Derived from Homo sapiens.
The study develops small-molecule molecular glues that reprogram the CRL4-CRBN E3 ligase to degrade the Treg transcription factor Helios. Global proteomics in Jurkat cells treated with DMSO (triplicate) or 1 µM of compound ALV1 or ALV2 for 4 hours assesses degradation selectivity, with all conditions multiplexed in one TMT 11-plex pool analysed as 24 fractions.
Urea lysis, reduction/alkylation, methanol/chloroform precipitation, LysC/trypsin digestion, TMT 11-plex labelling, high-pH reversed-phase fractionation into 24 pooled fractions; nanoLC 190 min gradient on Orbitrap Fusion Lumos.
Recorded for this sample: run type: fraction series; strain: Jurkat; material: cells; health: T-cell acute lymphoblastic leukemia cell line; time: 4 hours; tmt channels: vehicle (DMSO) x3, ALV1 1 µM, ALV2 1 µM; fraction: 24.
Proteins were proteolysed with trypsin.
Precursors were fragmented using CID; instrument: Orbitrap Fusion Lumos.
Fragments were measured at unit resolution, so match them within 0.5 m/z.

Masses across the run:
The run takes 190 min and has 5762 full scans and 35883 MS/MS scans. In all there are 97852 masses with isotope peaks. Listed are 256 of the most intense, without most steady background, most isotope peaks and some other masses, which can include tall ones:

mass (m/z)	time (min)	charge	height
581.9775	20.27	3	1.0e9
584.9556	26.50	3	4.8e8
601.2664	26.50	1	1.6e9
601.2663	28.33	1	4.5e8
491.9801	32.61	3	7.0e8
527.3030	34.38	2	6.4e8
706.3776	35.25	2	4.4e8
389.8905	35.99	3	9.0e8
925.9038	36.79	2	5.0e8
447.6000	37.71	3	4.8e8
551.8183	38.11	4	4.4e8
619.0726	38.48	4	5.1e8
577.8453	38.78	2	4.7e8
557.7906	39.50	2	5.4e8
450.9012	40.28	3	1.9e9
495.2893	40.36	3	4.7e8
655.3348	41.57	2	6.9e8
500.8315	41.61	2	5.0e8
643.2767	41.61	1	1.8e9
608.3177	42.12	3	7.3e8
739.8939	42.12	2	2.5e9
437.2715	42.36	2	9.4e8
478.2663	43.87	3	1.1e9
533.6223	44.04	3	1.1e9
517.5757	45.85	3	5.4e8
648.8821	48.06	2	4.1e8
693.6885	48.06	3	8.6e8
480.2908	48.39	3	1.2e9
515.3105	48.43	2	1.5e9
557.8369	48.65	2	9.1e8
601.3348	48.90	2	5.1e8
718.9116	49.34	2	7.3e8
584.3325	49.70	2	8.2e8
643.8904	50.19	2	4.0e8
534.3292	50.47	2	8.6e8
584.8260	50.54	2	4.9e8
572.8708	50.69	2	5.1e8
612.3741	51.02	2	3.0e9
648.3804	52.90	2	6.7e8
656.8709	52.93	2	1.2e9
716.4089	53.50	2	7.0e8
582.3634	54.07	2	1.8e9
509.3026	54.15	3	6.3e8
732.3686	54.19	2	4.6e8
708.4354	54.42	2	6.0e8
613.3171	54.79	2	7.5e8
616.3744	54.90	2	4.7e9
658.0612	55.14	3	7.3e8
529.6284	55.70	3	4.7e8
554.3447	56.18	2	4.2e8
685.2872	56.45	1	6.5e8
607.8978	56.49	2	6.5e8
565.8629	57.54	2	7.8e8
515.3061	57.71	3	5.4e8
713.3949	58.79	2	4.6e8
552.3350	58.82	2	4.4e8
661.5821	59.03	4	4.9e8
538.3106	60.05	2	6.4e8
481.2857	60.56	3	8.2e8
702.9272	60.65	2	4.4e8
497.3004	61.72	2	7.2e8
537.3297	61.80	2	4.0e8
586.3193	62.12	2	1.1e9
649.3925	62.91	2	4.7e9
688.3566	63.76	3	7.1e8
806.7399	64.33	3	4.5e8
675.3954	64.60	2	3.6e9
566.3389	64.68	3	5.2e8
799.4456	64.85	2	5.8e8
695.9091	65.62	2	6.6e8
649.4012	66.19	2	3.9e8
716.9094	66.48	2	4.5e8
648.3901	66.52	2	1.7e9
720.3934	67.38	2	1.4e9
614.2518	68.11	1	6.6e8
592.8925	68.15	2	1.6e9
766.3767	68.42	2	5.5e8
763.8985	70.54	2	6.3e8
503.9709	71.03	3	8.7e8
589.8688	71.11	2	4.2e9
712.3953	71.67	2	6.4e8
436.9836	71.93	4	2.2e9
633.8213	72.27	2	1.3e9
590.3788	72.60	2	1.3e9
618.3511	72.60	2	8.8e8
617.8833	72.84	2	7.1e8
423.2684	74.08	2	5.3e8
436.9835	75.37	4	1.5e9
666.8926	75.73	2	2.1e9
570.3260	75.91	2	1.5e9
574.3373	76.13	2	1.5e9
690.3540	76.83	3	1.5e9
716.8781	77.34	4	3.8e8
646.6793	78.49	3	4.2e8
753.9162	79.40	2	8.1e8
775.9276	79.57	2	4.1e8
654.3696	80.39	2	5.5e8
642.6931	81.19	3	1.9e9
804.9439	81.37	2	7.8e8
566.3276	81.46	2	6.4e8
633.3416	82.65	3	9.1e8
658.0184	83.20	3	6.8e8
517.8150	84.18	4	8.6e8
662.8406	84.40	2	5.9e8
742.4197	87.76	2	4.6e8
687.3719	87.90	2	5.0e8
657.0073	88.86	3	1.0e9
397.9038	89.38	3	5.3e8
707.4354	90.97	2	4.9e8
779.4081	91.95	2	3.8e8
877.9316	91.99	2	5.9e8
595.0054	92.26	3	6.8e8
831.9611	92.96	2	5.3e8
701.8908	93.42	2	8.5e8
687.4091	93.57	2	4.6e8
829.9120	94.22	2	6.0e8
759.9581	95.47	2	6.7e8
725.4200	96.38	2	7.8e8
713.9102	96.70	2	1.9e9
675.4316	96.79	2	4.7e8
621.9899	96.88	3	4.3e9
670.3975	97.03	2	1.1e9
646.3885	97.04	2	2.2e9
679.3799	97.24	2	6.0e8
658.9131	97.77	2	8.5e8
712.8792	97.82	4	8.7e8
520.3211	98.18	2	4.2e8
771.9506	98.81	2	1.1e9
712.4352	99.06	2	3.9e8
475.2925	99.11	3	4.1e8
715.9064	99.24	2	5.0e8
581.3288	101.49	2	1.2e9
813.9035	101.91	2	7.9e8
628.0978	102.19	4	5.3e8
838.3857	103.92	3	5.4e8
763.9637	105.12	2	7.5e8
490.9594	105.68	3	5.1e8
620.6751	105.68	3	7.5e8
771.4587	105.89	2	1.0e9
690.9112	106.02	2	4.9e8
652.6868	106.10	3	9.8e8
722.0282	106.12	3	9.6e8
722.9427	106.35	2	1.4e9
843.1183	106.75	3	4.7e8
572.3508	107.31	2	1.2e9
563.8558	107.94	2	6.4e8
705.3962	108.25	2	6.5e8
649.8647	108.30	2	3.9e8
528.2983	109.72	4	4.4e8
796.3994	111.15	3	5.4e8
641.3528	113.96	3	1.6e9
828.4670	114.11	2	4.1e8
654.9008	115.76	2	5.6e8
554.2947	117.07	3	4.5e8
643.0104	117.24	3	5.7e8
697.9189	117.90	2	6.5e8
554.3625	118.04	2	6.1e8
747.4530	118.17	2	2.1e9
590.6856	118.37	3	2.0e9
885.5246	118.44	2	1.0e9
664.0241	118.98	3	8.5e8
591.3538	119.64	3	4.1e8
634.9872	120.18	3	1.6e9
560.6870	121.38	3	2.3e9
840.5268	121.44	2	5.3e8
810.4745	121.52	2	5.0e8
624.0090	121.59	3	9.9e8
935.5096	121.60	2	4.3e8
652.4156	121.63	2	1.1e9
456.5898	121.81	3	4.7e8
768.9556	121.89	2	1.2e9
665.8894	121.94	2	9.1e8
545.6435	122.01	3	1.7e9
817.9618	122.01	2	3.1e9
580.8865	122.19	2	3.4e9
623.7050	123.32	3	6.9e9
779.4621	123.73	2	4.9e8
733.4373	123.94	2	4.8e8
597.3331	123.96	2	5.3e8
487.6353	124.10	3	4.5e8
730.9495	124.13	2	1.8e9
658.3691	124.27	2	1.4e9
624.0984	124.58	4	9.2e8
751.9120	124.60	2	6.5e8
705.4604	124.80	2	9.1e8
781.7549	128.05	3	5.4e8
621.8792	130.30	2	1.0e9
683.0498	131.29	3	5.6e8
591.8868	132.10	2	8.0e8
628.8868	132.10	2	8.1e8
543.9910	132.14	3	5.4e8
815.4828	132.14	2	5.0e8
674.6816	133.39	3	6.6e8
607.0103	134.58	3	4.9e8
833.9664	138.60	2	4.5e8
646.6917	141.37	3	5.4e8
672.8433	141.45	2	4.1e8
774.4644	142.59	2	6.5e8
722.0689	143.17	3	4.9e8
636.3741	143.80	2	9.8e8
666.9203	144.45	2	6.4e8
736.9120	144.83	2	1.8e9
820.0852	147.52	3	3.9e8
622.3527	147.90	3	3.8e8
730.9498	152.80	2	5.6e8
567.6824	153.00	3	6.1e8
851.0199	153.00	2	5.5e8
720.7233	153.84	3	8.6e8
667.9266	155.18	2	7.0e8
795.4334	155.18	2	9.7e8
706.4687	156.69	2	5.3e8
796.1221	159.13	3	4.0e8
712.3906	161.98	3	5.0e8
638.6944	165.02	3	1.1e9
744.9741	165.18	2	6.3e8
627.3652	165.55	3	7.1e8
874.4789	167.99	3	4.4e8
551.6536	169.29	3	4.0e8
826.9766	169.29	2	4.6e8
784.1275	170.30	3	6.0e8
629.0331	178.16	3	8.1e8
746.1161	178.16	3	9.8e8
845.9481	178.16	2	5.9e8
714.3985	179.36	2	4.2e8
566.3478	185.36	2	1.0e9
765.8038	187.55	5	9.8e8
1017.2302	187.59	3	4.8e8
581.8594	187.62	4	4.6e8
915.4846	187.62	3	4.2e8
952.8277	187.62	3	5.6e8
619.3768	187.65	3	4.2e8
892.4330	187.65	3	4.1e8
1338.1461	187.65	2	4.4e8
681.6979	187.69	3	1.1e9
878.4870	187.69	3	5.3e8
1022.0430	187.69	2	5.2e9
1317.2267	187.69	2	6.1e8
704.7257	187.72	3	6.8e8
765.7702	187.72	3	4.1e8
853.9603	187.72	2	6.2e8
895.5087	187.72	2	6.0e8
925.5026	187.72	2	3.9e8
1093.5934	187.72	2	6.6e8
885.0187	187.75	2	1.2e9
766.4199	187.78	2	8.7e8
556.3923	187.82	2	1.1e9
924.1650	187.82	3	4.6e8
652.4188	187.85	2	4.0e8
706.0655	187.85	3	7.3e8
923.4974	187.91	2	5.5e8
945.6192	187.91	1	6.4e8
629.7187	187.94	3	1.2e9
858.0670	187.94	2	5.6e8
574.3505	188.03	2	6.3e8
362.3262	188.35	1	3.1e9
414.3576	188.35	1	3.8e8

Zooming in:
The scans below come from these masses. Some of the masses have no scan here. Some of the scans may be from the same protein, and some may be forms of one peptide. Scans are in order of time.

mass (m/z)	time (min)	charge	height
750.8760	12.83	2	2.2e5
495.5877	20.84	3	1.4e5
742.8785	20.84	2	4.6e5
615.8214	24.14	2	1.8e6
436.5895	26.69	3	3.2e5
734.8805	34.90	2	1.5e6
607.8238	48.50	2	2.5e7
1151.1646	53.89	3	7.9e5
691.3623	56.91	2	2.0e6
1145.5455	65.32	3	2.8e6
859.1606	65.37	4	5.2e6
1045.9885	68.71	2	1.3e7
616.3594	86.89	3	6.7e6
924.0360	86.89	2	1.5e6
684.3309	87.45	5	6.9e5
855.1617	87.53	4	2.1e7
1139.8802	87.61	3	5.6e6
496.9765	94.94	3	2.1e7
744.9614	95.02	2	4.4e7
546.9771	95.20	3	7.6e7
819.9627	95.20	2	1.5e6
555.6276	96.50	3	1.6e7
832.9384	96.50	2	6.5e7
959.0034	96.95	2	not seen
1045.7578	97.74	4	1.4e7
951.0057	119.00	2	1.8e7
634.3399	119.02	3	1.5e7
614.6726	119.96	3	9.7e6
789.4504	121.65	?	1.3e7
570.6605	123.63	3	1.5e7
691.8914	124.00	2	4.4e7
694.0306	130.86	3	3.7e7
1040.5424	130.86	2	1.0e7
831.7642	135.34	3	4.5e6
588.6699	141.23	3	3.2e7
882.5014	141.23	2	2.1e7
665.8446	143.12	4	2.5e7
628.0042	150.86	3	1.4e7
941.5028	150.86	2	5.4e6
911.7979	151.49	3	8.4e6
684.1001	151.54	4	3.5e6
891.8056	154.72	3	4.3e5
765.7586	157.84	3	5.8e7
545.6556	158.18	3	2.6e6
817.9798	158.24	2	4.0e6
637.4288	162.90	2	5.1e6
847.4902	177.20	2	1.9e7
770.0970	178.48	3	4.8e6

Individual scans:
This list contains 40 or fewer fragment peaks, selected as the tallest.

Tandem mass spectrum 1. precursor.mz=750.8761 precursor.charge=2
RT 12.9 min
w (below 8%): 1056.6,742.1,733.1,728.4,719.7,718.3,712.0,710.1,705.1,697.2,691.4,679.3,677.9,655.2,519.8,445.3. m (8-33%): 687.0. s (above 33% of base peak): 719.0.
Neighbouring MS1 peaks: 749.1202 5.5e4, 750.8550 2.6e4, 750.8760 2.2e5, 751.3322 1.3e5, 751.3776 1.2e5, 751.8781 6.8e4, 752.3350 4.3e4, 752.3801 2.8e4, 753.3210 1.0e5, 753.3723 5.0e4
Fragment annotation:
prec-H2O++ 742.1
Putative peptide: [TMT6plex]-EEQM[Oxidation]NTM[Oxidation]K[TMT6plex] [low, 60%]

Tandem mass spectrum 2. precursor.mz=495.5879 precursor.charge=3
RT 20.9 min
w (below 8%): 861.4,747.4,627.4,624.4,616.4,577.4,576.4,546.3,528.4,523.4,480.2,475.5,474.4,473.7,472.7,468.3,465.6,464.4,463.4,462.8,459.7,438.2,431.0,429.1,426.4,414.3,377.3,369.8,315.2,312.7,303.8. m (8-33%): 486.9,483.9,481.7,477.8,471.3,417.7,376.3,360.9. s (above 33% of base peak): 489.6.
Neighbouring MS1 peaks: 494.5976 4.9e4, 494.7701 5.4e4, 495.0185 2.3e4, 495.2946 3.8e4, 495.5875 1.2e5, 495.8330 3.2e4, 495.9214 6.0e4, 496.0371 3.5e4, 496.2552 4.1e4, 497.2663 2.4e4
Fragment annotation:
y(3)++ 312.7
y(4)-H2O++ 360.9
y(4)++ 369.8
y(1) 376.3
y(1) isotope 377.3
b(2)-NH3 471.3
b(6)++ 481.7
prec-H2O+++ 489.6
y(2) 523.4
b(3) 616.4
y(3) 624.4
b(4) 747.4
b(5) 861.4
Putative peptide: [TMT6plex]-EEQMNTM[Oxidation]K[TMT6plex] [high, 98%]

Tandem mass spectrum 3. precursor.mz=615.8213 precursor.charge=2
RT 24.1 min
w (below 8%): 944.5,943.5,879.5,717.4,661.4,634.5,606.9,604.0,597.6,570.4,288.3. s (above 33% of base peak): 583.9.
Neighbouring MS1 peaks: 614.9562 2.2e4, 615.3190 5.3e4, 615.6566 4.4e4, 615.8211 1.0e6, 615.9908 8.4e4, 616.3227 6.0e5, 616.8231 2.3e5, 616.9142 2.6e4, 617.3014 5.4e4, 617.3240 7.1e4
Fragment annotation:
y(2) 288.3
b(4) 570.4
prec-H2O++ 606.9
y(5) 661.4
b(5) 717.4
b(7) 943.5
Putative peptide: [TMT6plex]-GPGEM[Oxidation]PEIR [fairly high, 90%]

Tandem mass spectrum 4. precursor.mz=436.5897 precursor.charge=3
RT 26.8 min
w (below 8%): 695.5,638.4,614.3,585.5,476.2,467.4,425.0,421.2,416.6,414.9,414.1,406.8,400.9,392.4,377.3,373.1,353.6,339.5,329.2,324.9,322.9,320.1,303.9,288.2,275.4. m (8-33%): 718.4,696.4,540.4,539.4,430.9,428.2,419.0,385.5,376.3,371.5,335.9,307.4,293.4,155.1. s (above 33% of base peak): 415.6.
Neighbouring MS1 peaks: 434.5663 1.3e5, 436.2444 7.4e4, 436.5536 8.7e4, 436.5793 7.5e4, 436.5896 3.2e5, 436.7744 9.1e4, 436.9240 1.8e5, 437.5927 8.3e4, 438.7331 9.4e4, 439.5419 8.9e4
Fragment annotation:
b(3)++ 307.4
b(4)++ 335.9
y(1) 376.3
b(5)++ 385.5
prec-H2O+++ 430.9
b(2) 476.2
y(2) 539.4
y(3) 638.4
y(4) 695.5
Putative peptide: [TMT6plex]-M[Oxidation]VHGVYK[TMT6plex] [high, 99%]

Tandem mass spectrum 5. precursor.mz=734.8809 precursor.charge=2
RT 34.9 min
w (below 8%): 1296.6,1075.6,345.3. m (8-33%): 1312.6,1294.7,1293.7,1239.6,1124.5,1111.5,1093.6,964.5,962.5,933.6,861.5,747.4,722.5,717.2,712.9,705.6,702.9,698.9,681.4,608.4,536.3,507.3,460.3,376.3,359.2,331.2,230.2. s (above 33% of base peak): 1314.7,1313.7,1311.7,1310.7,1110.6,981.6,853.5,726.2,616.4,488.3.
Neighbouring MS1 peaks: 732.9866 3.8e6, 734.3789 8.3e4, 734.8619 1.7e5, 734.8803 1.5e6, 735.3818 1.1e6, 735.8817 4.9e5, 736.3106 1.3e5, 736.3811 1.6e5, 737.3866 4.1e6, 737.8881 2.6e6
Relative to scan 2, the neutral mass is about 15.99 Da lighter. The peaks in common include that scan's b(3), b(4), b(5) and y(1). Shifted by that mass: scan 2's y(2) to 507.3, y(3) to 608.4.
Fragment annotation:
a(1) 331.2
b(1) 359.2
y(1) 376.3
a(2) 460.3
b(2) 488.3
y(2) 507.3
y(3) 608.4
b(3) 616.4
y(4) 722.5
prec-H2O++ 726.2
b(4) 747.4
y(5) 853.5
b(5) 861.5
b(6) 962.5
y(6)-NH3 964.5
y(6) 981.6
b(7)-H2O 1075.6
b(7) 1093.6
y(7) 1110.6
y(7) isotope 1111.5
Putative peptide: [TMT6plex]-EEQMNTMK[TMT6plex] [high, 99%]

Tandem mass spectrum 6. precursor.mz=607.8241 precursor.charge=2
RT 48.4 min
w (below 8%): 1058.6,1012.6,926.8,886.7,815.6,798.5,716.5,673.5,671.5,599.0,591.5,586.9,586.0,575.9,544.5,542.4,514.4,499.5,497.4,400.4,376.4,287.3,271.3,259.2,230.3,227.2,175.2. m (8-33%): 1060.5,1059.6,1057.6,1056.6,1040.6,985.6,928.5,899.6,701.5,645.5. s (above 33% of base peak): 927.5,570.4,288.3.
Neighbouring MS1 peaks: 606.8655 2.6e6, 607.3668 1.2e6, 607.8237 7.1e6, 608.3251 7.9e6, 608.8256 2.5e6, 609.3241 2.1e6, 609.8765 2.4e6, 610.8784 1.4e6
Against scan 3, the neutral mass is about 15.99 Da lighter. Shared peaks include scan 3's b(4) and y(2). Moved by the same mass: that scan's b(5) to 701.5, b(7) to 927.5, y(5) to 645.5.
Fragment annotation:
y(1) 175.2
a(1) 259.2
y(2)-NH3 271.3
b(1) 287.3
y(2) 288.3
y(3)-NH3 400.4
y(4)-NH3 497.4
y(4) 514.4
a(4) 542.4
b(4) 570.4
prec-H2O++ 599.0
y(5) 645.5
a(5) 673.5
b(5) 701.5
b(6) 798.5
a(7) 899.6
b(7) 927.5
a(8) 1012.6
b(8) 1040.6
Putative peptide: [TMT6plex]-GPGEMPEIR [high, 99%]

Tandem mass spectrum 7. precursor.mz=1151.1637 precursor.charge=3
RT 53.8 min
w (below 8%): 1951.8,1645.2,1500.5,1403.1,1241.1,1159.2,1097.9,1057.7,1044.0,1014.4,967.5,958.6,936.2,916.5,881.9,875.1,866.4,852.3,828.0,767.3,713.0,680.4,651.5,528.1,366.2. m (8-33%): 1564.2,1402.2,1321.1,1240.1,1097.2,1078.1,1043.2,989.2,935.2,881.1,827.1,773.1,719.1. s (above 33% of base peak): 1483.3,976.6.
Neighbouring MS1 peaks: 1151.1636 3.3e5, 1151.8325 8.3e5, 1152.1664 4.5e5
Fragment annotation: none
Putative peptide: unknown

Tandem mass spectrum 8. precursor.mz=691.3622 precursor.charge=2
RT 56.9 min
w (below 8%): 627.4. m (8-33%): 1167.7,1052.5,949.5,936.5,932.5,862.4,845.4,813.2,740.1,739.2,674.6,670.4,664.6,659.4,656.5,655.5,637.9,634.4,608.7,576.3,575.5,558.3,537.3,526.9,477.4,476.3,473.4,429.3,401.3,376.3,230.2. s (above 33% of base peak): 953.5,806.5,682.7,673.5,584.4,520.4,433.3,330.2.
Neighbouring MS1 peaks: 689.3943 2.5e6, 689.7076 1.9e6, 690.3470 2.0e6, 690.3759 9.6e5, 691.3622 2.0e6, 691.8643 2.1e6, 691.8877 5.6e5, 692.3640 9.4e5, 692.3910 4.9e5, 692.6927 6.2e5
Fragment annotation:
b(3) 330.2
y(1) 376.3
a(4) 401.3
b(4) 429.3
y(2) 433.3
y(7)++ 477.4
y(3) 520.4
y(8)++ 526.9
b(5)-H2O 558.3
y(9)++ 584.4
y(4) 634.4
prec-H2O++ 682.7
y(6) 806.5
b(8)-NH3 845.4
b(8) 862.4
b(9)-NH3 932.5
y(7)-NH3 936.5
b(9) 949.5
y(7) 953.5
y(8) 1052.5
y(9) 1167.7
Putative peptide: TIDVFDGNSGK[TMT6plex] [high, 99%]

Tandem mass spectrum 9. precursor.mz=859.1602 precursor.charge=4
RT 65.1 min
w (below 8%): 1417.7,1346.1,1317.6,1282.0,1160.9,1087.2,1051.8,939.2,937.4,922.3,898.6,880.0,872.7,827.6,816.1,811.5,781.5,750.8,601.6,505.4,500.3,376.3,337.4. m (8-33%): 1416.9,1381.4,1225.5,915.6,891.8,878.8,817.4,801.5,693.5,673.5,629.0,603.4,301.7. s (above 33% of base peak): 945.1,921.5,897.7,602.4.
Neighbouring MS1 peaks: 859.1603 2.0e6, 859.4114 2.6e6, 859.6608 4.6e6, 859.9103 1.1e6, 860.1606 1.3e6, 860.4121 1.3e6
Fragment annotation:
y(3)++ 301.7
y(4)++ 337.4
y(1) 376.3
b(7)++ 500.3
y(2) 505.4
y(3) 602.4
y(3) isotope 603.4
b(10)++ 629.0
y(4) 673.5
b(11)++ 693.5
y(13)++ 781.5
y(6) 801.5
b(13)++ 816.1
y(7) 872.7
b(17)++ 1051.8
b(18)++ 1087.2
b(20)++ 1225.5
b(22)++ 1317.6
b(24)++ 1381.4
b(25)++ 1416.9
Putative peptide: [TMT6plex]-EHASC[Carbamidomethyl]GQTGVENMQNTQAM[Oxidation]ELAGAAPEK[TMT6plex] [high, 98%]

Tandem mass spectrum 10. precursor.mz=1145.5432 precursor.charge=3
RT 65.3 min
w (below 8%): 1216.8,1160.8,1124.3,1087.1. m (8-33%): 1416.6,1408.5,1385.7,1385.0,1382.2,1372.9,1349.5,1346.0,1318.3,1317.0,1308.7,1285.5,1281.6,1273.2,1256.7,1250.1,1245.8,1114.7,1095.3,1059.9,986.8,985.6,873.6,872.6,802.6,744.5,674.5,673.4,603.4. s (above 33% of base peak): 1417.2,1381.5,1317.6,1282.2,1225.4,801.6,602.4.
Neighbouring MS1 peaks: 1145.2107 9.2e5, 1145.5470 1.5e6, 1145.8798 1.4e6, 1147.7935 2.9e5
Fragment annotation:
y(3) 602.4
y(3) isotope 603.4
y(4) 673.4
y(4) isotope 674.5
y(5) 744.5
y(6) 801.6
y(6) isotope 802.6
y(7) 872.6
y(7) isotope 873.6
y(8) 985.6
b(17)++ 1059.9
y(9) 1114.7
b(19)++ 1160.8
b(20)-H2O++ 1216.8
b(20)++ 1225.4
y(10) 1245.8
b(10) 1256.7
b(21)-H2O++ 1273.2
b(21)++ 1282.2
b(22)-H2O++ 1308.7
b(22)++ 1317.6
b(24)-H2O++ 1372.9
b(24)++ 1381.5
b(11) 1385.7
b(25)++ 1417.2
Putative peptide: [TMT6plex]-EHASC[Carbamidomethyl]GQTGVENM[Oxidation]QN[Deamidated]TQAMELAGAAPEK[TMT6plex] [very low, 25%]; else [TMT6plex]-EHASC[Carbamidomethyl]GQTGVEN[Deamidated]M[Oxidation]QNTQAMELAGAAPEK[TMT6plex] [very low, 25%]; else [TMT6plex]-EHASC[Carbamidomethyl]GQTGVENM[Oxidation]Q[Deamidated]NTQAMELAGAAPEK[TMT6plex] [very low, 15%]; else [TMT6plex]-EHASC[Carbamidomethyl]GQTGVENM[Oxidation]QNTQ[Deamidated]AMELAGAAPEK[TMT6plex] [very low, 15%]
The peaks do not settle the modification site.

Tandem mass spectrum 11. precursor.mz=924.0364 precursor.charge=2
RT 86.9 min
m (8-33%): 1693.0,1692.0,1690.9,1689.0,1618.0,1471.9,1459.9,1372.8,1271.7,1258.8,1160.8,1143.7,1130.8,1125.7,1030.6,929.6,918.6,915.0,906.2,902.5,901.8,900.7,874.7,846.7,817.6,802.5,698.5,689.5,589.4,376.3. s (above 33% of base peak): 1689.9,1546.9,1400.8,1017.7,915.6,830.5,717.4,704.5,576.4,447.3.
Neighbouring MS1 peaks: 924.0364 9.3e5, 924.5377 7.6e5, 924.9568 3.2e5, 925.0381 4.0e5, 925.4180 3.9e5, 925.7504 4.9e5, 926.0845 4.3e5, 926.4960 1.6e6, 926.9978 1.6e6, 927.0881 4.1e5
Fragment annotation:
y(1) 376.3
a(3) or y(2) 447.3
y(3) 576.4
b(4) 589.4
a(5) 689.5
y(4) 704.5
b(5) 717.4
a(6) 802.5
y(5) 817.6
b(6) 830.5
y(6)-H2O 900.7
prec-H2O++ 915.0
y(6) 918.6
b(7) 929.6
y(7) 1017.7
b(8) 1030.6
b(9)-H2O 1125.7
y(8) 1130.8
b(9) 1143.7
y(9) 1258.8
b(10) 1271.7
y(10) 1372.8
b(11) 1400.8
y(11) 1459.9
b(12) 1471.9
y(12) 1546.9
Putative peptide: [TMT6plex]-ASSNQLVTLQEAK[TMT6plex] [high, 99%]

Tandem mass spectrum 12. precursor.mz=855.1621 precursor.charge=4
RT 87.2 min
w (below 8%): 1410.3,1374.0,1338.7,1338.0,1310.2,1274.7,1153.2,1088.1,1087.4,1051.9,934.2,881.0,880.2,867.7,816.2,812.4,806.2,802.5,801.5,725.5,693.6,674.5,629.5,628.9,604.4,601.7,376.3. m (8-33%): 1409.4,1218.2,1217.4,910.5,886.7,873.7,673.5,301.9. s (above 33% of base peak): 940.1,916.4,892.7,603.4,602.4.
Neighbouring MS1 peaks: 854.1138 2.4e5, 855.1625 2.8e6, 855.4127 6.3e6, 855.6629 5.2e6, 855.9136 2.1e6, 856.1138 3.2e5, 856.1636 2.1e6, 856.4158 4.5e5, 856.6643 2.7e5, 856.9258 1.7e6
Compared with scan 9, this peptide measures about 15.99 Da lighter. Shared peaks include that scan's b(10)++, b(11)++, b(17)++, y(1), y(3), y(3)++, y(4) and y(6). Moved by the same mass, divided by the ion's charge: that scan's b(20)++ to 1217.4.
Fragment annotation:
y(3)++ 301.9
y(1) 376.3
y(3) 602.4
y(3) isotope 603.4
b(10)++ 628.9
y(4) 673.5
y(4) isotope 674.5
b(11)++ 693.6
y(6) 801.5
b(14)++ 880.2
b(17)++ 1051.9
b(20)++ 1217.4
Putative peptide: [TMT6plex]-EHASC[Carbamidomethyl]GQTGVENMQNTQAMELAGAAPEK[TMT6plex] [fairly high, 90%]

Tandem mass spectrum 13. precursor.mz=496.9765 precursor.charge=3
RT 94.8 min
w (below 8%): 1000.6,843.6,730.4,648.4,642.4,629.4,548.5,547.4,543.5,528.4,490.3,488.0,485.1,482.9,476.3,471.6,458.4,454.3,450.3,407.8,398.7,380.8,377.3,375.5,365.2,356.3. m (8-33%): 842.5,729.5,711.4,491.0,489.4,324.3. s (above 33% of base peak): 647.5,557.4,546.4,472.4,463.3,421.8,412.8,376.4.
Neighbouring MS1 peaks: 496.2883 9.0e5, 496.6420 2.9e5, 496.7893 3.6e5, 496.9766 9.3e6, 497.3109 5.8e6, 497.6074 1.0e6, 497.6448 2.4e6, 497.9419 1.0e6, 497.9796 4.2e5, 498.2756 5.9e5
Fragment annotation:
y(4)++ 324.3
b(7)-H2O++ 356.3
b(7)++ 365.2
y(1) 376.4
y(1) isotope 377.3
y(5)++ 380.8
b(8)-H2O++ 412.8
b(8)++ 421.8
b(9)-H2O++ 463.3
b(9)++ 472.4
y(2) 489.4
y(2) isotope 490.3
prec-H2O+++ 491.0
y(3) 546.4
y(3) isotope 547.4
b(11)++ 557.4
y(4)-H2O 629.4
b(6) 642.4
y(4) 647.5
y(4) isotope 648.4
b(7)-H2O 711.4
b(7) 729.5
b(7) isotope 730.4
b(8) 842.5
b(8) isotope 843.6
b(10) 1000.6
Putative peptide: [TMT6plex]-GIGAGGSITGLK[TMT6plex] [high, 99%]

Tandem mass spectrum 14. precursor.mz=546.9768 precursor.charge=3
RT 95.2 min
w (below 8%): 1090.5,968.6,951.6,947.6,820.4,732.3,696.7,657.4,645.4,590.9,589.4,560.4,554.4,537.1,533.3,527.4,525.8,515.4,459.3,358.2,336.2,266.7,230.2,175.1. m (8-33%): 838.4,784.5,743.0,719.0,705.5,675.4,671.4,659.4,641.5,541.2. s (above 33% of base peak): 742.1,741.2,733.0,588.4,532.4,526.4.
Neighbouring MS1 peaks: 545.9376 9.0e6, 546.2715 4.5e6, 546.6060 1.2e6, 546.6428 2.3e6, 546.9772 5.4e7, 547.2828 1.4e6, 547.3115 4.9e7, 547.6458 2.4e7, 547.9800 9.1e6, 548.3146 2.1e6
Fragment annotation:
y(1) 175.1
y(4)++ 266.7
b(1) 358.2
b(2) 459.3
y(4)-NH3 515.4
y(8)++ 526.4
y(4) 532.4
y(4) isotope 533.3
prec-H2O+++ 541.2
b(7)++ 554.4
a(3) 560.4
b(3) 588.4
b(3) isotope 589.4
y(9)++ 590.9
y(10)++ 641.5
b(4)-H2O 657.4
b(9)++ 659.4
y(5)-NH3 671.4
b(4) 675.4
b(10)++ 733.0
y(6)-NH3 784.5
b(5)-H2O 820.4
b(5) 838.4
y(7)-NH3 947.6
b(6) 951.6
Putative peptide: [TMT6plex]-QTESYLRPLFR [high, 99%]

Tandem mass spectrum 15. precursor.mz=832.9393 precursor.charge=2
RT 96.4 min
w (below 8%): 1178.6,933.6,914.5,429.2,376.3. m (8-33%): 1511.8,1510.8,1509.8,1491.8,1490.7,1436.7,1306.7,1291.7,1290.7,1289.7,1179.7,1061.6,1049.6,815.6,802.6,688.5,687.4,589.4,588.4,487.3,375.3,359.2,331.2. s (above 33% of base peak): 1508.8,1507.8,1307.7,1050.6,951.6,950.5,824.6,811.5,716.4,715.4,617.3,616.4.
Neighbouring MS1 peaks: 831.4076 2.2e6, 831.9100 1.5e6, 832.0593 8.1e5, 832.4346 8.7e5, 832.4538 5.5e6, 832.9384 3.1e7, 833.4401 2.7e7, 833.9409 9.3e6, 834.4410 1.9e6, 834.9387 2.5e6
Fragment annotation:
a(1) 331.2
b(1) 359.2
y(3) 375.3
b(2) 487.3
a(3) or y(5)-NH3 588.4
b(3) 616.4
b(3) isotope 617.3
a(4) 687.4
b(4) 715.4
y(8)-NH3 933.6
y(8) 950.5
y(9) 1049.6
y(10) 1178.6
y(11)-NH3 1289.7
b(9) 1290.7
y(11) 1306.7
b(11) 1490.7
Putative peptide: [TMT6plex]-EQEVPTFTELSR [high, 99%]

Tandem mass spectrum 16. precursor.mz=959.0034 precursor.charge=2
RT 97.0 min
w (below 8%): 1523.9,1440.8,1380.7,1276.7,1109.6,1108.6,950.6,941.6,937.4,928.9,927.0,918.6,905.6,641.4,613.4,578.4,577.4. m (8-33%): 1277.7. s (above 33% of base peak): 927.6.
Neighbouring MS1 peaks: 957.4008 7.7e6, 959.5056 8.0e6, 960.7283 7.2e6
Fragment annotation:
a(3) 613.4
b(3) 641.4
y(12) 1276.7
Putative peptide: [TMT6plex]-TM[Oxidation]YPAPVTSSVYLSR [low, 60%]

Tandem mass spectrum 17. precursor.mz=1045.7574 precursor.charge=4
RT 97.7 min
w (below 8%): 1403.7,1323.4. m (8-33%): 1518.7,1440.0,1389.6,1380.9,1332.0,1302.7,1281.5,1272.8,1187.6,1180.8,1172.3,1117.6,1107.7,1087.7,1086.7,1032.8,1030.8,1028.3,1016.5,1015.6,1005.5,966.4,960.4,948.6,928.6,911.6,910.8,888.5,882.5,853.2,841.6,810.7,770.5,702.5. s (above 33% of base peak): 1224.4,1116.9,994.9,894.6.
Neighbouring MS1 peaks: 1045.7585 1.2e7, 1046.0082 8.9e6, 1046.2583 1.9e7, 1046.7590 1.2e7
Fragment annotation:
b(5) 770.5
b(6) 841.6
y(15)++ 853.2
y(24)+++ 888.5
b(7) 928.6
y(26)+++ 960.4
y(18)++ 994.9
b(8) 1015.6
b(8) isotope 1016.5
b(18)-H2O++ 1030.8
b(9) 1086.7
b(9) isotope 1087.7
y(20)++ 1116.9
y(21)++ or y(33)+++ 1180.8
b(10) 1187.6
y(22)++ 1224.4
y(23)++ 1281.5
b(11) 1302.7
y(24)++ 1332.0
y(25)++ 1389.6
b(12) 1403.7
y(26)++ 1440.0
b(13) 1518.7
Putative peptide: [TMT6plex]-SPVQEASSATDTDTNSQEDPADTASVSSLSLSTGHTK[TMT6plex] [fairly high, 90%]

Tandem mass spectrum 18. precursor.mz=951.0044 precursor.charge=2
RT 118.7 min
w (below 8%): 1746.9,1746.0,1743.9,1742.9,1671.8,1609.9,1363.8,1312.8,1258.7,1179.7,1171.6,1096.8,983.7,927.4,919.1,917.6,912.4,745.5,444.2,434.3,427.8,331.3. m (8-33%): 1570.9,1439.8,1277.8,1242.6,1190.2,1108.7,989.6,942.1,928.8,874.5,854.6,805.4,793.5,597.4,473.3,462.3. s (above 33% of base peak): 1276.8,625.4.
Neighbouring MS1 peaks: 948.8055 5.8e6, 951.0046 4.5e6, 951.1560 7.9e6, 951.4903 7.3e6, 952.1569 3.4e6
Fragment annotation:
b(1) 331.3
a(2) 434.3
b(2)-H2O 444.2
b(2) 462.3
a(3) 597.4
b(3) 625.4
b(5) 793.5
y(8) 912.4
prec-H2O++ 942.1
b(7) 989.6
y(10) 1108.7
y(11) 1179.7
y(12)-H2O 1258.7
y(12) 1276.8
y(12) isotope 1277.8
b(11) 1363.8
y(13) 1439.8
y(14) 1570.9
Putative peptide: [TMT6plex]-TMYPAPVTSSVYLSR [high, 99%]

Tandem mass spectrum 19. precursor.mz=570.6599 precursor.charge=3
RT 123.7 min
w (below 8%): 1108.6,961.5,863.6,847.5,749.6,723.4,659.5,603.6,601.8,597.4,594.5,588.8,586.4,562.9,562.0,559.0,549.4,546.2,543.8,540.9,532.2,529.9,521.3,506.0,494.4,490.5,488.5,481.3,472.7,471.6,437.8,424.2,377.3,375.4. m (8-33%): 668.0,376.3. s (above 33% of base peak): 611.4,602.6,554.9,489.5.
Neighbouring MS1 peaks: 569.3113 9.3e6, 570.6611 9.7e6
Fragment annotation:
y(4)++ 375.4
y(1) 376.3
y(1) isotope 377.3
b(5)++ 424.2
b(6)++ 481.3
y(2) 489.5
y(2) isotope 490.5
b(7)++ 554.9
b(3) 586.4
y(3) 602.6
y(3) isotope 603.6
b(8)++ 611.4
b(9)++ 668.0
y(4) 749.6
b(5) 847.5
y(5) 863.6
b(6) 961.5
b(7) 1108.6
Putative peptide: [TMT6plex]-DIQNM[Oxidation]NFLLK[TMT6plex] [high, 99%]

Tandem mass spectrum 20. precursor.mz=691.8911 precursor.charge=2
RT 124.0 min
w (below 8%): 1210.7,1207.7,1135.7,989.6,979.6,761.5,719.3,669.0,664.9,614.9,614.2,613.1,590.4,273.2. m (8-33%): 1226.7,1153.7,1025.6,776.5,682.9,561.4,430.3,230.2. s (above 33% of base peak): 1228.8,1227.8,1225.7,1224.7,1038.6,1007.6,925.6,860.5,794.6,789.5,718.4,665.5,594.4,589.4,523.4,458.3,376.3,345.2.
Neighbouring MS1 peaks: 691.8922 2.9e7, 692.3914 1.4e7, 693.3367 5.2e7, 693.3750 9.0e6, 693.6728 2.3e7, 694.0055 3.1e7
Fragment annotation:
b(1) 345.2
y(1) 376.3
a(2) 430.3
b(2) 458.3
y(2) 523.4
a(3) 561.4
b(3) 589.4
b(3) isotope 590.4
y(3) 594.4
y(4) 665.5
prec-H2O++ 682.9
b(4) 718.4
b(4) isotope 719.3
a(5) 761.5
y(5)-H2O 776.5
b(5) 789.5
y(5) 794.6
b(6) 860.5
y(6) 925.6
a(7) 979.6
b(7)-H2O 989.6
b(7) 1007.6
y(7) 1038.6
Putative peptide: [TMT6plex]-DLMEAAFK[TMT6plex] [high, 99%]

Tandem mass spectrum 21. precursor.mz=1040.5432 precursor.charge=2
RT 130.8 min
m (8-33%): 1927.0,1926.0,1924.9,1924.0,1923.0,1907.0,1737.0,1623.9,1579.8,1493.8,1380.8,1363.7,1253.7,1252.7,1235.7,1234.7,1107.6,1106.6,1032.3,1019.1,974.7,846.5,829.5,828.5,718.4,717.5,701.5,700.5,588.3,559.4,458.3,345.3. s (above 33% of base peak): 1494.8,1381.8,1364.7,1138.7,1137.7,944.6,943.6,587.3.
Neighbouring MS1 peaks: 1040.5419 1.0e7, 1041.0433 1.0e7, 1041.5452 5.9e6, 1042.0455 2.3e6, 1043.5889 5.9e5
Fragment annotation:
b(1) 345.3
b(2) 458.3
a(3) 559.4
b(3) 587.3
b(3) isotope 588.3
b(4) 700.5
b(4) isotope 701.5
y(7) 717.5
y(7) isotope 718.4
b(5) 828.5
y(8) 846.5
b(6) 943.6
y(9) 974.7
b(7) 1106.6
y(10) 1137.7
b(8) 1234.7
y(11)-NH3 1235.7
y(11) 1252.7
b(9) 1363.7
y(12) 1380.8
y(13) 1493.8
Putative peptide: [TMT6plex]-DLEIQDYQESGATLIR [high, 99%]

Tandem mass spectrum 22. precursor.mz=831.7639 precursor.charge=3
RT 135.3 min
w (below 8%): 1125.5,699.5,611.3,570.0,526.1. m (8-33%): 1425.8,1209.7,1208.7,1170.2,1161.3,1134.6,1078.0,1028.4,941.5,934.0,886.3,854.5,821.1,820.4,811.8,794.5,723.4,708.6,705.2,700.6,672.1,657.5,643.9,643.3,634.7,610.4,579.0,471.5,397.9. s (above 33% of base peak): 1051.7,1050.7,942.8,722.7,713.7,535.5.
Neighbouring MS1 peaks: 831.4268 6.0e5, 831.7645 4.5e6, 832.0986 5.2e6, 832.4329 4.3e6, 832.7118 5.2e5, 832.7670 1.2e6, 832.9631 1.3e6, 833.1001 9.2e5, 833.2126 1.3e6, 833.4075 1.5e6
Fragment annotation:
b(5)++ 397.9
b(6)++ 471.5
y(11)++ 526.1
b(7)++ 535.5
b(8)-H2O++ 570.0
b(8)++ 579.0
y(7) 610.4
y(7) isotope 611.3
b(9)++ 643.3
b(4) 657.5
b(10)++ 672.1
b(11)++ 722.7
b(5) 794.5
b(13)++ 820.4
y(9) 854.5
b(14)++ 886.3
b(6) 941.5
b(15)++ 942.8
b(18)++ 1028.4
y(11) 1050.7
b(19)++ 1078.0
b(20)++ 1134.6
y(13) 1208.7
y(13) isotope 1209.7
b(11)-H2O 1425.8
Putative peptide: [TMT6plex]-ELANHFQSEGTPVMIGGGVLAH [high, 99%]

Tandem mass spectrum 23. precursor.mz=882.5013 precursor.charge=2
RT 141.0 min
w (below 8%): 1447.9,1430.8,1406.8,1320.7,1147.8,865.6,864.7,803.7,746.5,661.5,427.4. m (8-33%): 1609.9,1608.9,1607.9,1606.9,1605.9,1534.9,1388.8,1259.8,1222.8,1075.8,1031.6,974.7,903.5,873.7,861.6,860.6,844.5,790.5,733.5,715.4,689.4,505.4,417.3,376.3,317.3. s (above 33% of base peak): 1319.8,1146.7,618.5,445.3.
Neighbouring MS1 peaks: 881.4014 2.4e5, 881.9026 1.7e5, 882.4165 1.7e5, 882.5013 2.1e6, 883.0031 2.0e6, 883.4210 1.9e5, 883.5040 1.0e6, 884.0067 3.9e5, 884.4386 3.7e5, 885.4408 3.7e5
Fragment annotation:
b(1) 317.3
y(1) 376.3
a(2) 417.3
b(2)-H2O 427.4
b(2) 445.3
y(2) 505.4
y(3) 618.5
a(4) 661.5
b(4) 689.4
y(4)-H2O or y(10)-H2O++ 715.4
y(4) 733.5
b(5) 790.5
y(5)-NH3 844.5
y(5) 861.6
prec-H2O++ 873.7
b(6) 903.5
y(6) 974.7
b(7) 1031.6
y(7) 1075.8
b(8) 1146.7
b(8) isotope 1147.8
y(8) 1222.8
b(9) 1259.8
y(9) 1319.8
y(9) isotope 1320.7
b(10) 1388.8
y(10)-NH3 1430.8
y(10) 1447.9
Putative peptide: [TMT6plex]-SQPFTLQDLEK[TMT6plex] [high, 99%]

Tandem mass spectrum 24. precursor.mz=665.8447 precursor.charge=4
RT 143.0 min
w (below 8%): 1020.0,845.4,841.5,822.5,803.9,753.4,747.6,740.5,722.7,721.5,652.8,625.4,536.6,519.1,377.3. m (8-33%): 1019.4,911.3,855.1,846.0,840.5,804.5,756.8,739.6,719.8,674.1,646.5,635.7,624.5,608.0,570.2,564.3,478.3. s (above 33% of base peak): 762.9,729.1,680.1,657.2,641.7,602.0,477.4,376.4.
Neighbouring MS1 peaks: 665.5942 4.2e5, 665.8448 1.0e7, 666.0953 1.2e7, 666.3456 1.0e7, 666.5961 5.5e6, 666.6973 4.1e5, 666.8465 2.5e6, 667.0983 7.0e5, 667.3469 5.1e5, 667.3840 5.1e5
Fragment annotation:
y(1) 376.4
y(1) isotope 377.3
y(2) 477.4
b(12)+++ 570.2
b(13)+++ 608.0
y(3) 624.5
y(3) isotope 625.4
b(14)+++ 641.7
b(9)++ 646.5
b(15)+++ 680.1
y(4)-H2O 721.5
b(16)+++ 729.1
y(4) or b(10)++ 739.6
b(11)++ 803.9
y(5)-H2O 822.5
y(5) 840.5
y(5) isotope 841.5
b(13)++ 911.3
b(15)++ 1019.4
Putative peptide: [TMT6plex]-EHIHMNATQWETLTDFTK[TMT6plex] [high, 99%]

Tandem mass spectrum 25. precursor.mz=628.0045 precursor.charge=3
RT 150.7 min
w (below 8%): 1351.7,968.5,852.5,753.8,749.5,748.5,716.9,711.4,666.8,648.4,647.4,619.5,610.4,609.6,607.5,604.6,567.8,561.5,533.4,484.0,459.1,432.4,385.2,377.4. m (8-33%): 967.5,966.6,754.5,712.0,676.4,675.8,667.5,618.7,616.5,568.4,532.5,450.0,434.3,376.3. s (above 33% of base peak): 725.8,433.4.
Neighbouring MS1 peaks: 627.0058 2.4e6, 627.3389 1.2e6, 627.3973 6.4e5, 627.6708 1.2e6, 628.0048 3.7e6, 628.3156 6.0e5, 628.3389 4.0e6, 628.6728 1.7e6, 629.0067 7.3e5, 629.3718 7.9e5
Fragment annotation:
y(1) 376.3
y(1) isotope 377.4
y(2) 433.4
y(2) isotope 434.3
y(7)-H2O++ 450.0
y(7)++ 459.1
b(6)++ 484.0
y(3) or b(7)++ 532.5
b(3) 561.5
b(8)++ 567.8
b(9)-H2O++ 609.6
b(9)++ 618.7
y(4) 647.4
y(4) isotope 648.4
b(10)-H2O++ 666.8
b(10)++ 675.8
b(11)++ 725.8
y(5) 748.5
y(5) isotope 749.5
b(5) 852.5
b(6) 966.6
Putative peptide: [TMT6plex]-LFAC[Carbamidomethyl]MNPATDVGK[TMT6plex] [high, 99%]

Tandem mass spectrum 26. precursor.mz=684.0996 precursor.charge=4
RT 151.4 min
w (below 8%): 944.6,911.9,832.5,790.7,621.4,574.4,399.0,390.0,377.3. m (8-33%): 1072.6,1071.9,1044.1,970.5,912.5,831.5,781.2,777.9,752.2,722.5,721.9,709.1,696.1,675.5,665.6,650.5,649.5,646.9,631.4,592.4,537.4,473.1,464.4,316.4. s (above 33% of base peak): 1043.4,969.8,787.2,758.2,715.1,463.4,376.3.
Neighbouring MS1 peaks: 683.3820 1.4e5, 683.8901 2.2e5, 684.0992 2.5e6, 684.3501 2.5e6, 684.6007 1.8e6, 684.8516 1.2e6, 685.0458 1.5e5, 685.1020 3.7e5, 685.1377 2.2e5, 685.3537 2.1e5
Fragment annotation:
y(1) 376.3
y(1) isotope 377.3
y(5)++ 399.0
y(2) 463.4
y(2) isotope 464.4
b(6)++ 473.1
b(7)++ 537.4
y(3)-H2O 574.4
y(3) 592.4
b(3) 621.4
y(4)-H2O 631.4
y(4) 649.5
y(4) isotope 650.5
b(9)++ 665.6
b(10)++ 721.9
b(11)++ 790.7
b(5) 831.5
b(5) isotope 832.5
b(13)++ 911.9
b(6) 944.6
b(14)++ 969.8
b(15)++ 1043.4
b(16)++ 1071.9
Putative peptide: [TMT6plex]-DFEPILEQQIHQDDFGESK[TMT6plex] [high, 99%]

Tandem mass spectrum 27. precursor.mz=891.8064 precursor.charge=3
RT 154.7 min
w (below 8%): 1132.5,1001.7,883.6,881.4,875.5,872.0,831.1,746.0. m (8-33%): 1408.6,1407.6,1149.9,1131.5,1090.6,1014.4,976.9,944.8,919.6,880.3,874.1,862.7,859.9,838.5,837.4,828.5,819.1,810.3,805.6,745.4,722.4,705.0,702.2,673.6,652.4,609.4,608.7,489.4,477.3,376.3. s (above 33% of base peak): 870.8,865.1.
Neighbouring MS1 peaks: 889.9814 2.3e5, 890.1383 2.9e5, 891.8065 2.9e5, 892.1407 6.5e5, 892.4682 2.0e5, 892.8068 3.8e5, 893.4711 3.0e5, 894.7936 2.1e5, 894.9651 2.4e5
Fragment annotation:
y(1) 376.3
y(2)-H2O 489.4
b(7)++ 702.2
y(4) 722.4
b(8)++ 745.4
b(9)++ 819.1
y(5) 837.4
b(10)++ 862.7
b(12)++ 976.9
b(15)++ 1149.9
Putative peptide: [TMT6plex]-K[TMT6plex]LELNC[Carbamidomethyl]WSM[Oxidation]SLDNTMK[TMT6plex] [high, 99%]

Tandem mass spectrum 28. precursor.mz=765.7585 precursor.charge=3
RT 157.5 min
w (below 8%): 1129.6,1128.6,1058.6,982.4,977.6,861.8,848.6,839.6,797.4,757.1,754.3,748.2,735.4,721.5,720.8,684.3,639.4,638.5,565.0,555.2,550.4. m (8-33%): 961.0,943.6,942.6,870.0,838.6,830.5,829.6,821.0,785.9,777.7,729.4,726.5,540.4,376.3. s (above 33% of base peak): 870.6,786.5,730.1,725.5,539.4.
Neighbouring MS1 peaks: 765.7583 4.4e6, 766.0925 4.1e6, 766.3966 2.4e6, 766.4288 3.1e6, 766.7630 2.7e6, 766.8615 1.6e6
Fragment annotation:
y(1) 376.3
y(2) 539.4
y(2) isotope 540.4
b(9)++ 565.0
y(3) 638.5
y(4) 725.5
y(4) isotope 726.5
b(12)++ 729.4
b(13)++ 785.9
b(14)++ or b(6) 829.6
y(5) 838.6
y(5) isotope 839.6
b(15)-H2O++ 870.0
b(7) 942.6
b(16)++ 961.0
b(9) 1128.6
Putative peptide: [TMT6plex]-SNDLAVLDASNQISVYK[TMT6plex] [high, 99%]

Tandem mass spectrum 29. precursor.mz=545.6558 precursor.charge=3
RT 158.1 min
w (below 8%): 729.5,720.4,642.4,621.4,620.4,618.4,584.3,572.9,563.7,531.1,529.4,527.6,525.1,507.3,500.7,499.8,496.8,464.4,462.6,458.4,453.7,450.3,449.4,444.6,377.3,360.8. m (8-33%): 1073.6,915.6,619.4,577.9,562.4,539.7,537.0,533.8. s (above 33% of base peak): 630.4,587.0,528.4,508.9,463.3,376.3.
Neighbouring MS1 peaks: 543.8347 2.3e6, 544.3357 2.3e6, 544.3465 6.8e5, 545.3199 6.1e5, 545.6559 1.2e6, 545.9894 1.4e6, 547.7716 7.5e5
Fragment annotation:
y(5)++ 360.8
y(1) 376.3
y(1) isotope 377.3
b(6)-H2O++ 449.4
b(6)++ 458.4
y(2) 463.3
y(2) isotope 464.4
b(7)++ 508.9
b(8)-H2O++ 528.4
prec-H2O+++ 539.7
y(3) 562.4
b(9)-H2O++ 577.9
b(9)++ 587.0
y(4) 619.4
y(4) isotope 620.4
b(10)-H2O++ 621.4
b(10)++ 630.4
b(4) 642.4
y(5) 720.4
b(5) 729.5
b(6) 915.6
b(8) 1073.6
Putative peptide: [TMT6plex]-ALDLSWTGVSK[TMT6plex] [high, 99%]

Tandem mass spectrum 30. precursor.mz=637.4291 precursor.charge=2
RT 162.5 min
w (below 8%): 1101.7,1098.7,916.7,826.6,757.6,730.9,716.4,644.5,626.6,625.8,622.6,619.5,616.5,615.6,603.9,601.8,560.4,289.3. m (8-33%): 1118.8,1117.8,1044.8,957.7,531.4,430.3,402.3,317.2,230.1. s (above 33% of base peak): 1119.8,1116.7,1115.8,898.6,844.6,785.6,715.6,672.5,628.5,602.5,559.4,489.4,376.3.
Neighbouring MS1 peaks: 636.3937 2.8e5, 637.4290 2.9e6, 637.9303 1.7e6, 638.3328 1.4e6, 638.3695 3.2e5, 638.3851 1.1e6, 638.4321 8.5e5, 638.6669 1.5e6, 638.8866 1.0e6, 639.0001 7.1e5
Fragment annotation:
a(1) 289.3
b(1) 317.2
y(1) 376.3
a(2) 402.3
b(2) 430.3
y(2) 489.4
a(3) 531.4
b(3) 559.4
b(3) isotope 560.4
y(3) 602.5
prec-H2O++ 628.5
a(4) 644.5
b(4) 672.5
y(4) 715.6
a(5) 757.6
b(5) 785.6
y(5)-H2O 826.6
y(5) 844.6
b(6) 898.6
y(6) 957.7
Putative peptide: [TMT6plex]-SIEIIIK[TMT6plex] [fairly high, 85%]; else [TMT6plex]-SLEILLK[TMT6plex] [very low, 15%]
These differ only by I and L, which have the same mass.

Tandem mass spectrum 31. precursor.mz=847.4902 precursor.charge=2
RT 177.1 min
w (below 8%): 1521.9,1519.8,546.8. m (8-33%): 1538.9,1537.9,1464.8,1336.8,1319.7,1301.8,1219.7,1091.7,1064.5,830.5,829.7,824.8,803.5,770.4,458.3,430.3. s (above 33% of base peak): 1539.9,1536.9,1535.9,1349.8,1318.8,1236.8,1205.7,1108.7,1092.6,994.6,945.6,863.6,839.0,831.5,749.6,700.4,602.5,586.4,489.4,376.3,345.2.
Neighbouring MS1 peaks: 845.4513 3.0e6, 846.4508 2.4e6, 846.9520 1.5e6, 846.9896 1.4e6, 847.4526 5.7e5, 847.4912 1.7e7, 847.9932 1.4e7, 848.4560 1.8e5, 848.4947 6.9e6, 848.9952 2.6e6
Compared with scan 19, this peptide measures about 15.99 Da lighter. The peaks in common include that scan's b(3), y(1), y(2), y(3), y(4) and y(5). Moved by the same mass: scan 19's b(5) to 831.5, b(6) to 945.6, b(7) to 1092.6.
Fragment annotation:
b(1) 345.2
y(1) 376.3
a(2) 430.3
b(2) 458.3
y(2) 489.4
b(3) 586.4
y(3) 602.5
b(4) 700.4
y(4) 749.6
a(5) 803.5
b(5) 831.5
y(5) 863.6
b(6) 945.6
y(6) 994.6
a(7) 1064.5
y(7)-NH3 1091.7
b(7) 1092.6
y(7) 1108.7
b(8) 1205.7
y(8)-NH3 1219.7
y(8) 1236.8
b(9)-NH3 1301.8
b(9) 1318.8
b(9) isotope 1319.7
y(9) 1349.8
Putative peptide: [TMT6plex]-DIQNMNFLLK[TMT6plex] [high, 99%]

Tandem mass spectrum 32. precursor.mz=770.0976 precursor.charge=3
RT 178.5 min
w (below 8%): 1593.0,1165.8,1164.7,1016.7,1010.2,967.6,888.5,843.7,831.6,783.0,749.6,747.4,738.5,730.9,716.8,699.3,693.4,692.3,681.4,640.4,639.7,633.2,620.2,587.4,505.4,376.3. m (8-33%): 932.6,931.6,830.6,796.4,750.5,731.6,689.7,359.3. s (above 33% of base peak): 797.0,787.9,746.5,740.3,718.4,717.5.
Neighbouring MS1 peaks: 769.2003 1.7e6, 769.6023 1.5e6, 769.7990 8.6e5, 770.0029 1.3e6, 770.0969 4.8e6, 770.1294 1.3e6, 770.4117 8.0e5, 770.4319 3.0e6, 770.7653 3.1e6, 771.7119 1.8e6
Fragment annotation:
y(1)-NH3 or y(4)++ 359.3
y(1) 376.3
y(2) 505.4
b(13)++ 689.7
b(7) 692.3
y(4) 717.5
y(4) isotope 718.4
b(14)-H2O++ 730.9
b(14)++ 740.3
b(15)-H2O++ or b(15)-NH3++ 787.9
b(15)++ 796.4
y(5) 830.6
y(5) isotope 831.6
y(6) 931.6
y(6) isotope 932.6
b(11) 1164.7
b(11) isotope 1165.8
Putative peptide: GIDIHGVPYVINVTLPDEK[TMT6plex] [high, 99%]

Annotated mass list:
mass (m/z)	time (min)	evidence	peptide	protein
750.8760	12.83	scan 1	[TMT6plex]-EEQM[Oxidation]NTM[Oxidation]K[TMT6plex] (uncertain)	KTN1, if the peptide is right
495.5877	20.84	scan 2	[TMT6plex]-EEQMNTM[Oxidation]K[TMT6plex]	KTN1
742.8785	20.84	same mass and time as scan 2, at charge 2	[TMT6plex]-EEQMNTM[Oxidation]K[TMT6plex]	KTN1
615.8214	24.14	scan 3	[TMT6plex]-GPGEM[Oxidation]PEIR	MDN1
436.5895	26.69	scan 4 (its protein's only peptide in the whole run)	[TMT6plex]-M[Oxidation]VHGVYK[TMT6plex]	NDUFB6 (rests on one peptide)
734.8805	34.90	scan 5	[TMT6plex]-EEQMNTMK[TMT6plex]	KTN1
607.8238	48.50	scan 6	[TMT6plex]-GPGEMPEIR	MDN1
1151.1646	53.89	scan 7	unassigned	-
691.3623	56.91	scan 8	TIDVFDGNSGK[TMT6plex]	DDB2
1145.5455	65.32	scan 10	[TMT6plex]-EHASC[Carbamidomethyl]GQTGVENM[Oxidation]QN[Deamidated]TQAMELAGAAPEK[TMT6plex] (only a guess)	MDN1, if the peptide is right
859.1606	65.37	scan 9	[TMT6plex]-EHASC[Carbamidomethyl]GQTGVENMQNTQAM[Oxidation]ELAGAAPEK[TMT6plex]	MDN1
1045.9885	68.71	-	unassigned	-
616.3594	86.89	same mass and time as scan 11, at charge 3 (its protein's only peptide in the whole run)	[TMT6plex]-ASSNQLVTLQEAK[TMT6plex]	EPC2 (rests on one peptide)
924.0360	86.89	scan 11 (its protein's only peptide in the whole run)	[TMT6plex]-ASSNQLVTLQEAK[TMT6plex]	EPC2 (rests on one peptide)
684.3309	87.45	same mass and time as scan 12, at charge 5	[TMT6plex]-EHASC[Carbamidomethyl]GQTGVENMQNTQAMELAGAAPEK[TMT6plex]	MDN1
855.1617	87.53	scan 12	[TMT6plex]-EHASC[Carbamidomethyl]GQTGVENMQNTQAMELAGAAPEK[TMT6plex]	MDN1
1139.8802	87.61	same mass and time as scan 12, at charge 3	[TMT6plex]-EHASC[Carbamidomethyl]GQTGVENMQNTQAMELAGAAPEK[TMT6plex]	MDN1
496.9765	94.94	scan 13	[TMT6plex]-GIGAGGSITGLK[TMT6plex]	DDB2
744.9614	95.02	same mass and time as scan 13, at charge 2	[TMT6plex]-GIGAGGSITGLK[TMT6plex]	DDB2
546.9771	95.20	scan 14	[TMT6plex]-QTESYLRPLFR	PRPF18
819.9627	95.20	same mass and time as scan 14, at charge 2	[TMT6plex]-QTESYLRPLFR	PRPF18
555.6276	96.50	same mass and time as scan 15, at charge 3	[TMT6plex]-EQEVPTFTELSR	KIN
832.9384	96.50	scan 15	[TMT6plex]-EQEVPTFTELSR	KIN
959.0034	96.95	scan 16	[TMT6plex]-TM[Oxidation]YPAPVTSSVYLSR (uncertain)	ELP1, if the peptide is right
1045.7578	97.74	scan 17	[TMT6plex]-SPVQEASSATDTDTNSQEDPADTASVSSLSLSTGHTK[TMT6plex]	FAM91A1
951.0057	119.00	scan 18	[TMT6plex]-TMYPAPVTSSVYLSR	ELP1
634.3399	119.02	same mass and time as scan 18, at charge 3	[TMT6plex]-TMYPAPVTSSVYLSR	ELP1
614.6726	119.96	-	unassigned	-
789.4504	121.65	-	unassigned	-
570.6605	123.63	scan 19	[TMT6plex]-DIQNM[Oxidation]NFLLK[TMT6plex]	KTN1
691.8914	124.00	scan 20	[TMT6plex]-DLMEAAFK[TMT6plex]	MDN1
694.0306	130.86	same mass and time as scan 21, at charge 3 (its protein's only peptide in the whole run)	[TMT6plex]-DLEIQDYQESGATLIR	NHEJ1 (rests on one peptide)
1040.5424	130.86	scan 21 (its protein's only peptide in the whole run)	[TMT6plex]-DLEIQDYQESGATLIR	NHEJ1 (rests on one peptide)
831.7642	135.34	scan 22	[TMT6plex]-ELANHFQSEGTPVMIGGGVLAH	UFSP2
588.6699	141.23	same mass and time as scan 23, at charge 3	[TMT6plex]-SQPFTLQDLEK[TMT6plex]	MDN1
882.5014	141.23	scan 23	[TMT6plex]-SQPFTLQDLEK[TMT6plex]	MDN1
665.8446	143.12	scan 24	[TMT6plex]-EHIHMNATQWETLTDFTK[TMT6plex]	KIN
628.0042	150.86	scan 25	[TMT6plex]-LFAC[Carbamidomethyl]MNPATDVGK[TMT6plex]	MDN1
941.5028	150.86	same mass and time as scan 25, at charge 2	[TMT6plex]-LFAC[Carbamidomethyl]MNPATDVGK[TMT6plex]	MDN1
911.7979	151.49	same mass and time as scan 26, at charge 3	[TMT6plex]-DFEPILEQQIHQDDFGESK[TMT6plex]	ELP1
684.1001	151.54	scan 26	[TMT6plex]-DFEPILEQQIHQDDFGESK[TMT6plex]	ELP1
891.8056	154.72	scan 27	[TMT6plex]-K[TMT6plex]LELNC[Carbamidomethyl]WSM[Oxidation]SLDNTMK[TMT6plex]	MDN1
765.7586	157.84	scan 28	[TMT6plex]-SNDLAVLDASNQISVYK[TMT6plex]	ELP1
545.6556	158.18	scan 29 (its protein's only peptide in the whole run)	[TMT6plex]-ALDLSWTGVSK[TMT6plex]	FBXL19 (rests on one peptide)
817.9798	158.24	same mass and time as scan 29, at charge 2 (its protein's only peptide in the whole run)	[TMT6plex]-ALDLSWTGVSK[TMT6plex]	FBXL19 (rests on one peptide)
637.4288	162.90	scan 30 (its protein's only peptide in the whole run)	[TMT6plex]-SIEIIIK[TMT6plex]	ADGRV1 (or a close relative) (rests on one peptide)
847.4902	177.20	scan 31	[TMT6plex]-DIQNMNFLLK[TMT6plex]	KTN1
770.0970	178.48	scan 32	GIDIHGVPYVINVTLPDEK[TMT6plex]	DDX1

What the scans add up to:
- Scans 2, 5, 19 and 31: 2 peptides of Kinectin (KTN1, Q86UP2). These scans cover residues 639-648 and 873-880 of its 1357 residues. Scan 1 may belong here too.
- Scans 3, 6, 9, 12, 20, 23, 25 and 27: 6 peptides of Midasin (MDN1, Q9NU22). These scans cover residues 147-154, 879-891, 2478-2488, 3813-3828, 5029-5056 and 5547-5555 of its 5596 residues. Scan 10 may belong here too.
- Scans 8 and 13: 2 peptides of DNA damage-binding protein 2 (DDB2, Q92466). These scans cover residues 152-163 and 371-381 of its 427 residues.
- Scans 15 and 24: 2 peptides of DNA/RNA-binding protein KIN17 (KIN, O60870). These scans cover residues 103-120 and 185-196 of its 393 residues.
- Scans 18, 26 and 28: 3 peptides of Elongator complex protein 1 (ELP1, O95163). These scans cover residues 139-157, 436-452 and 795-809 of its 1332 residues. Scan 16 may belong here too.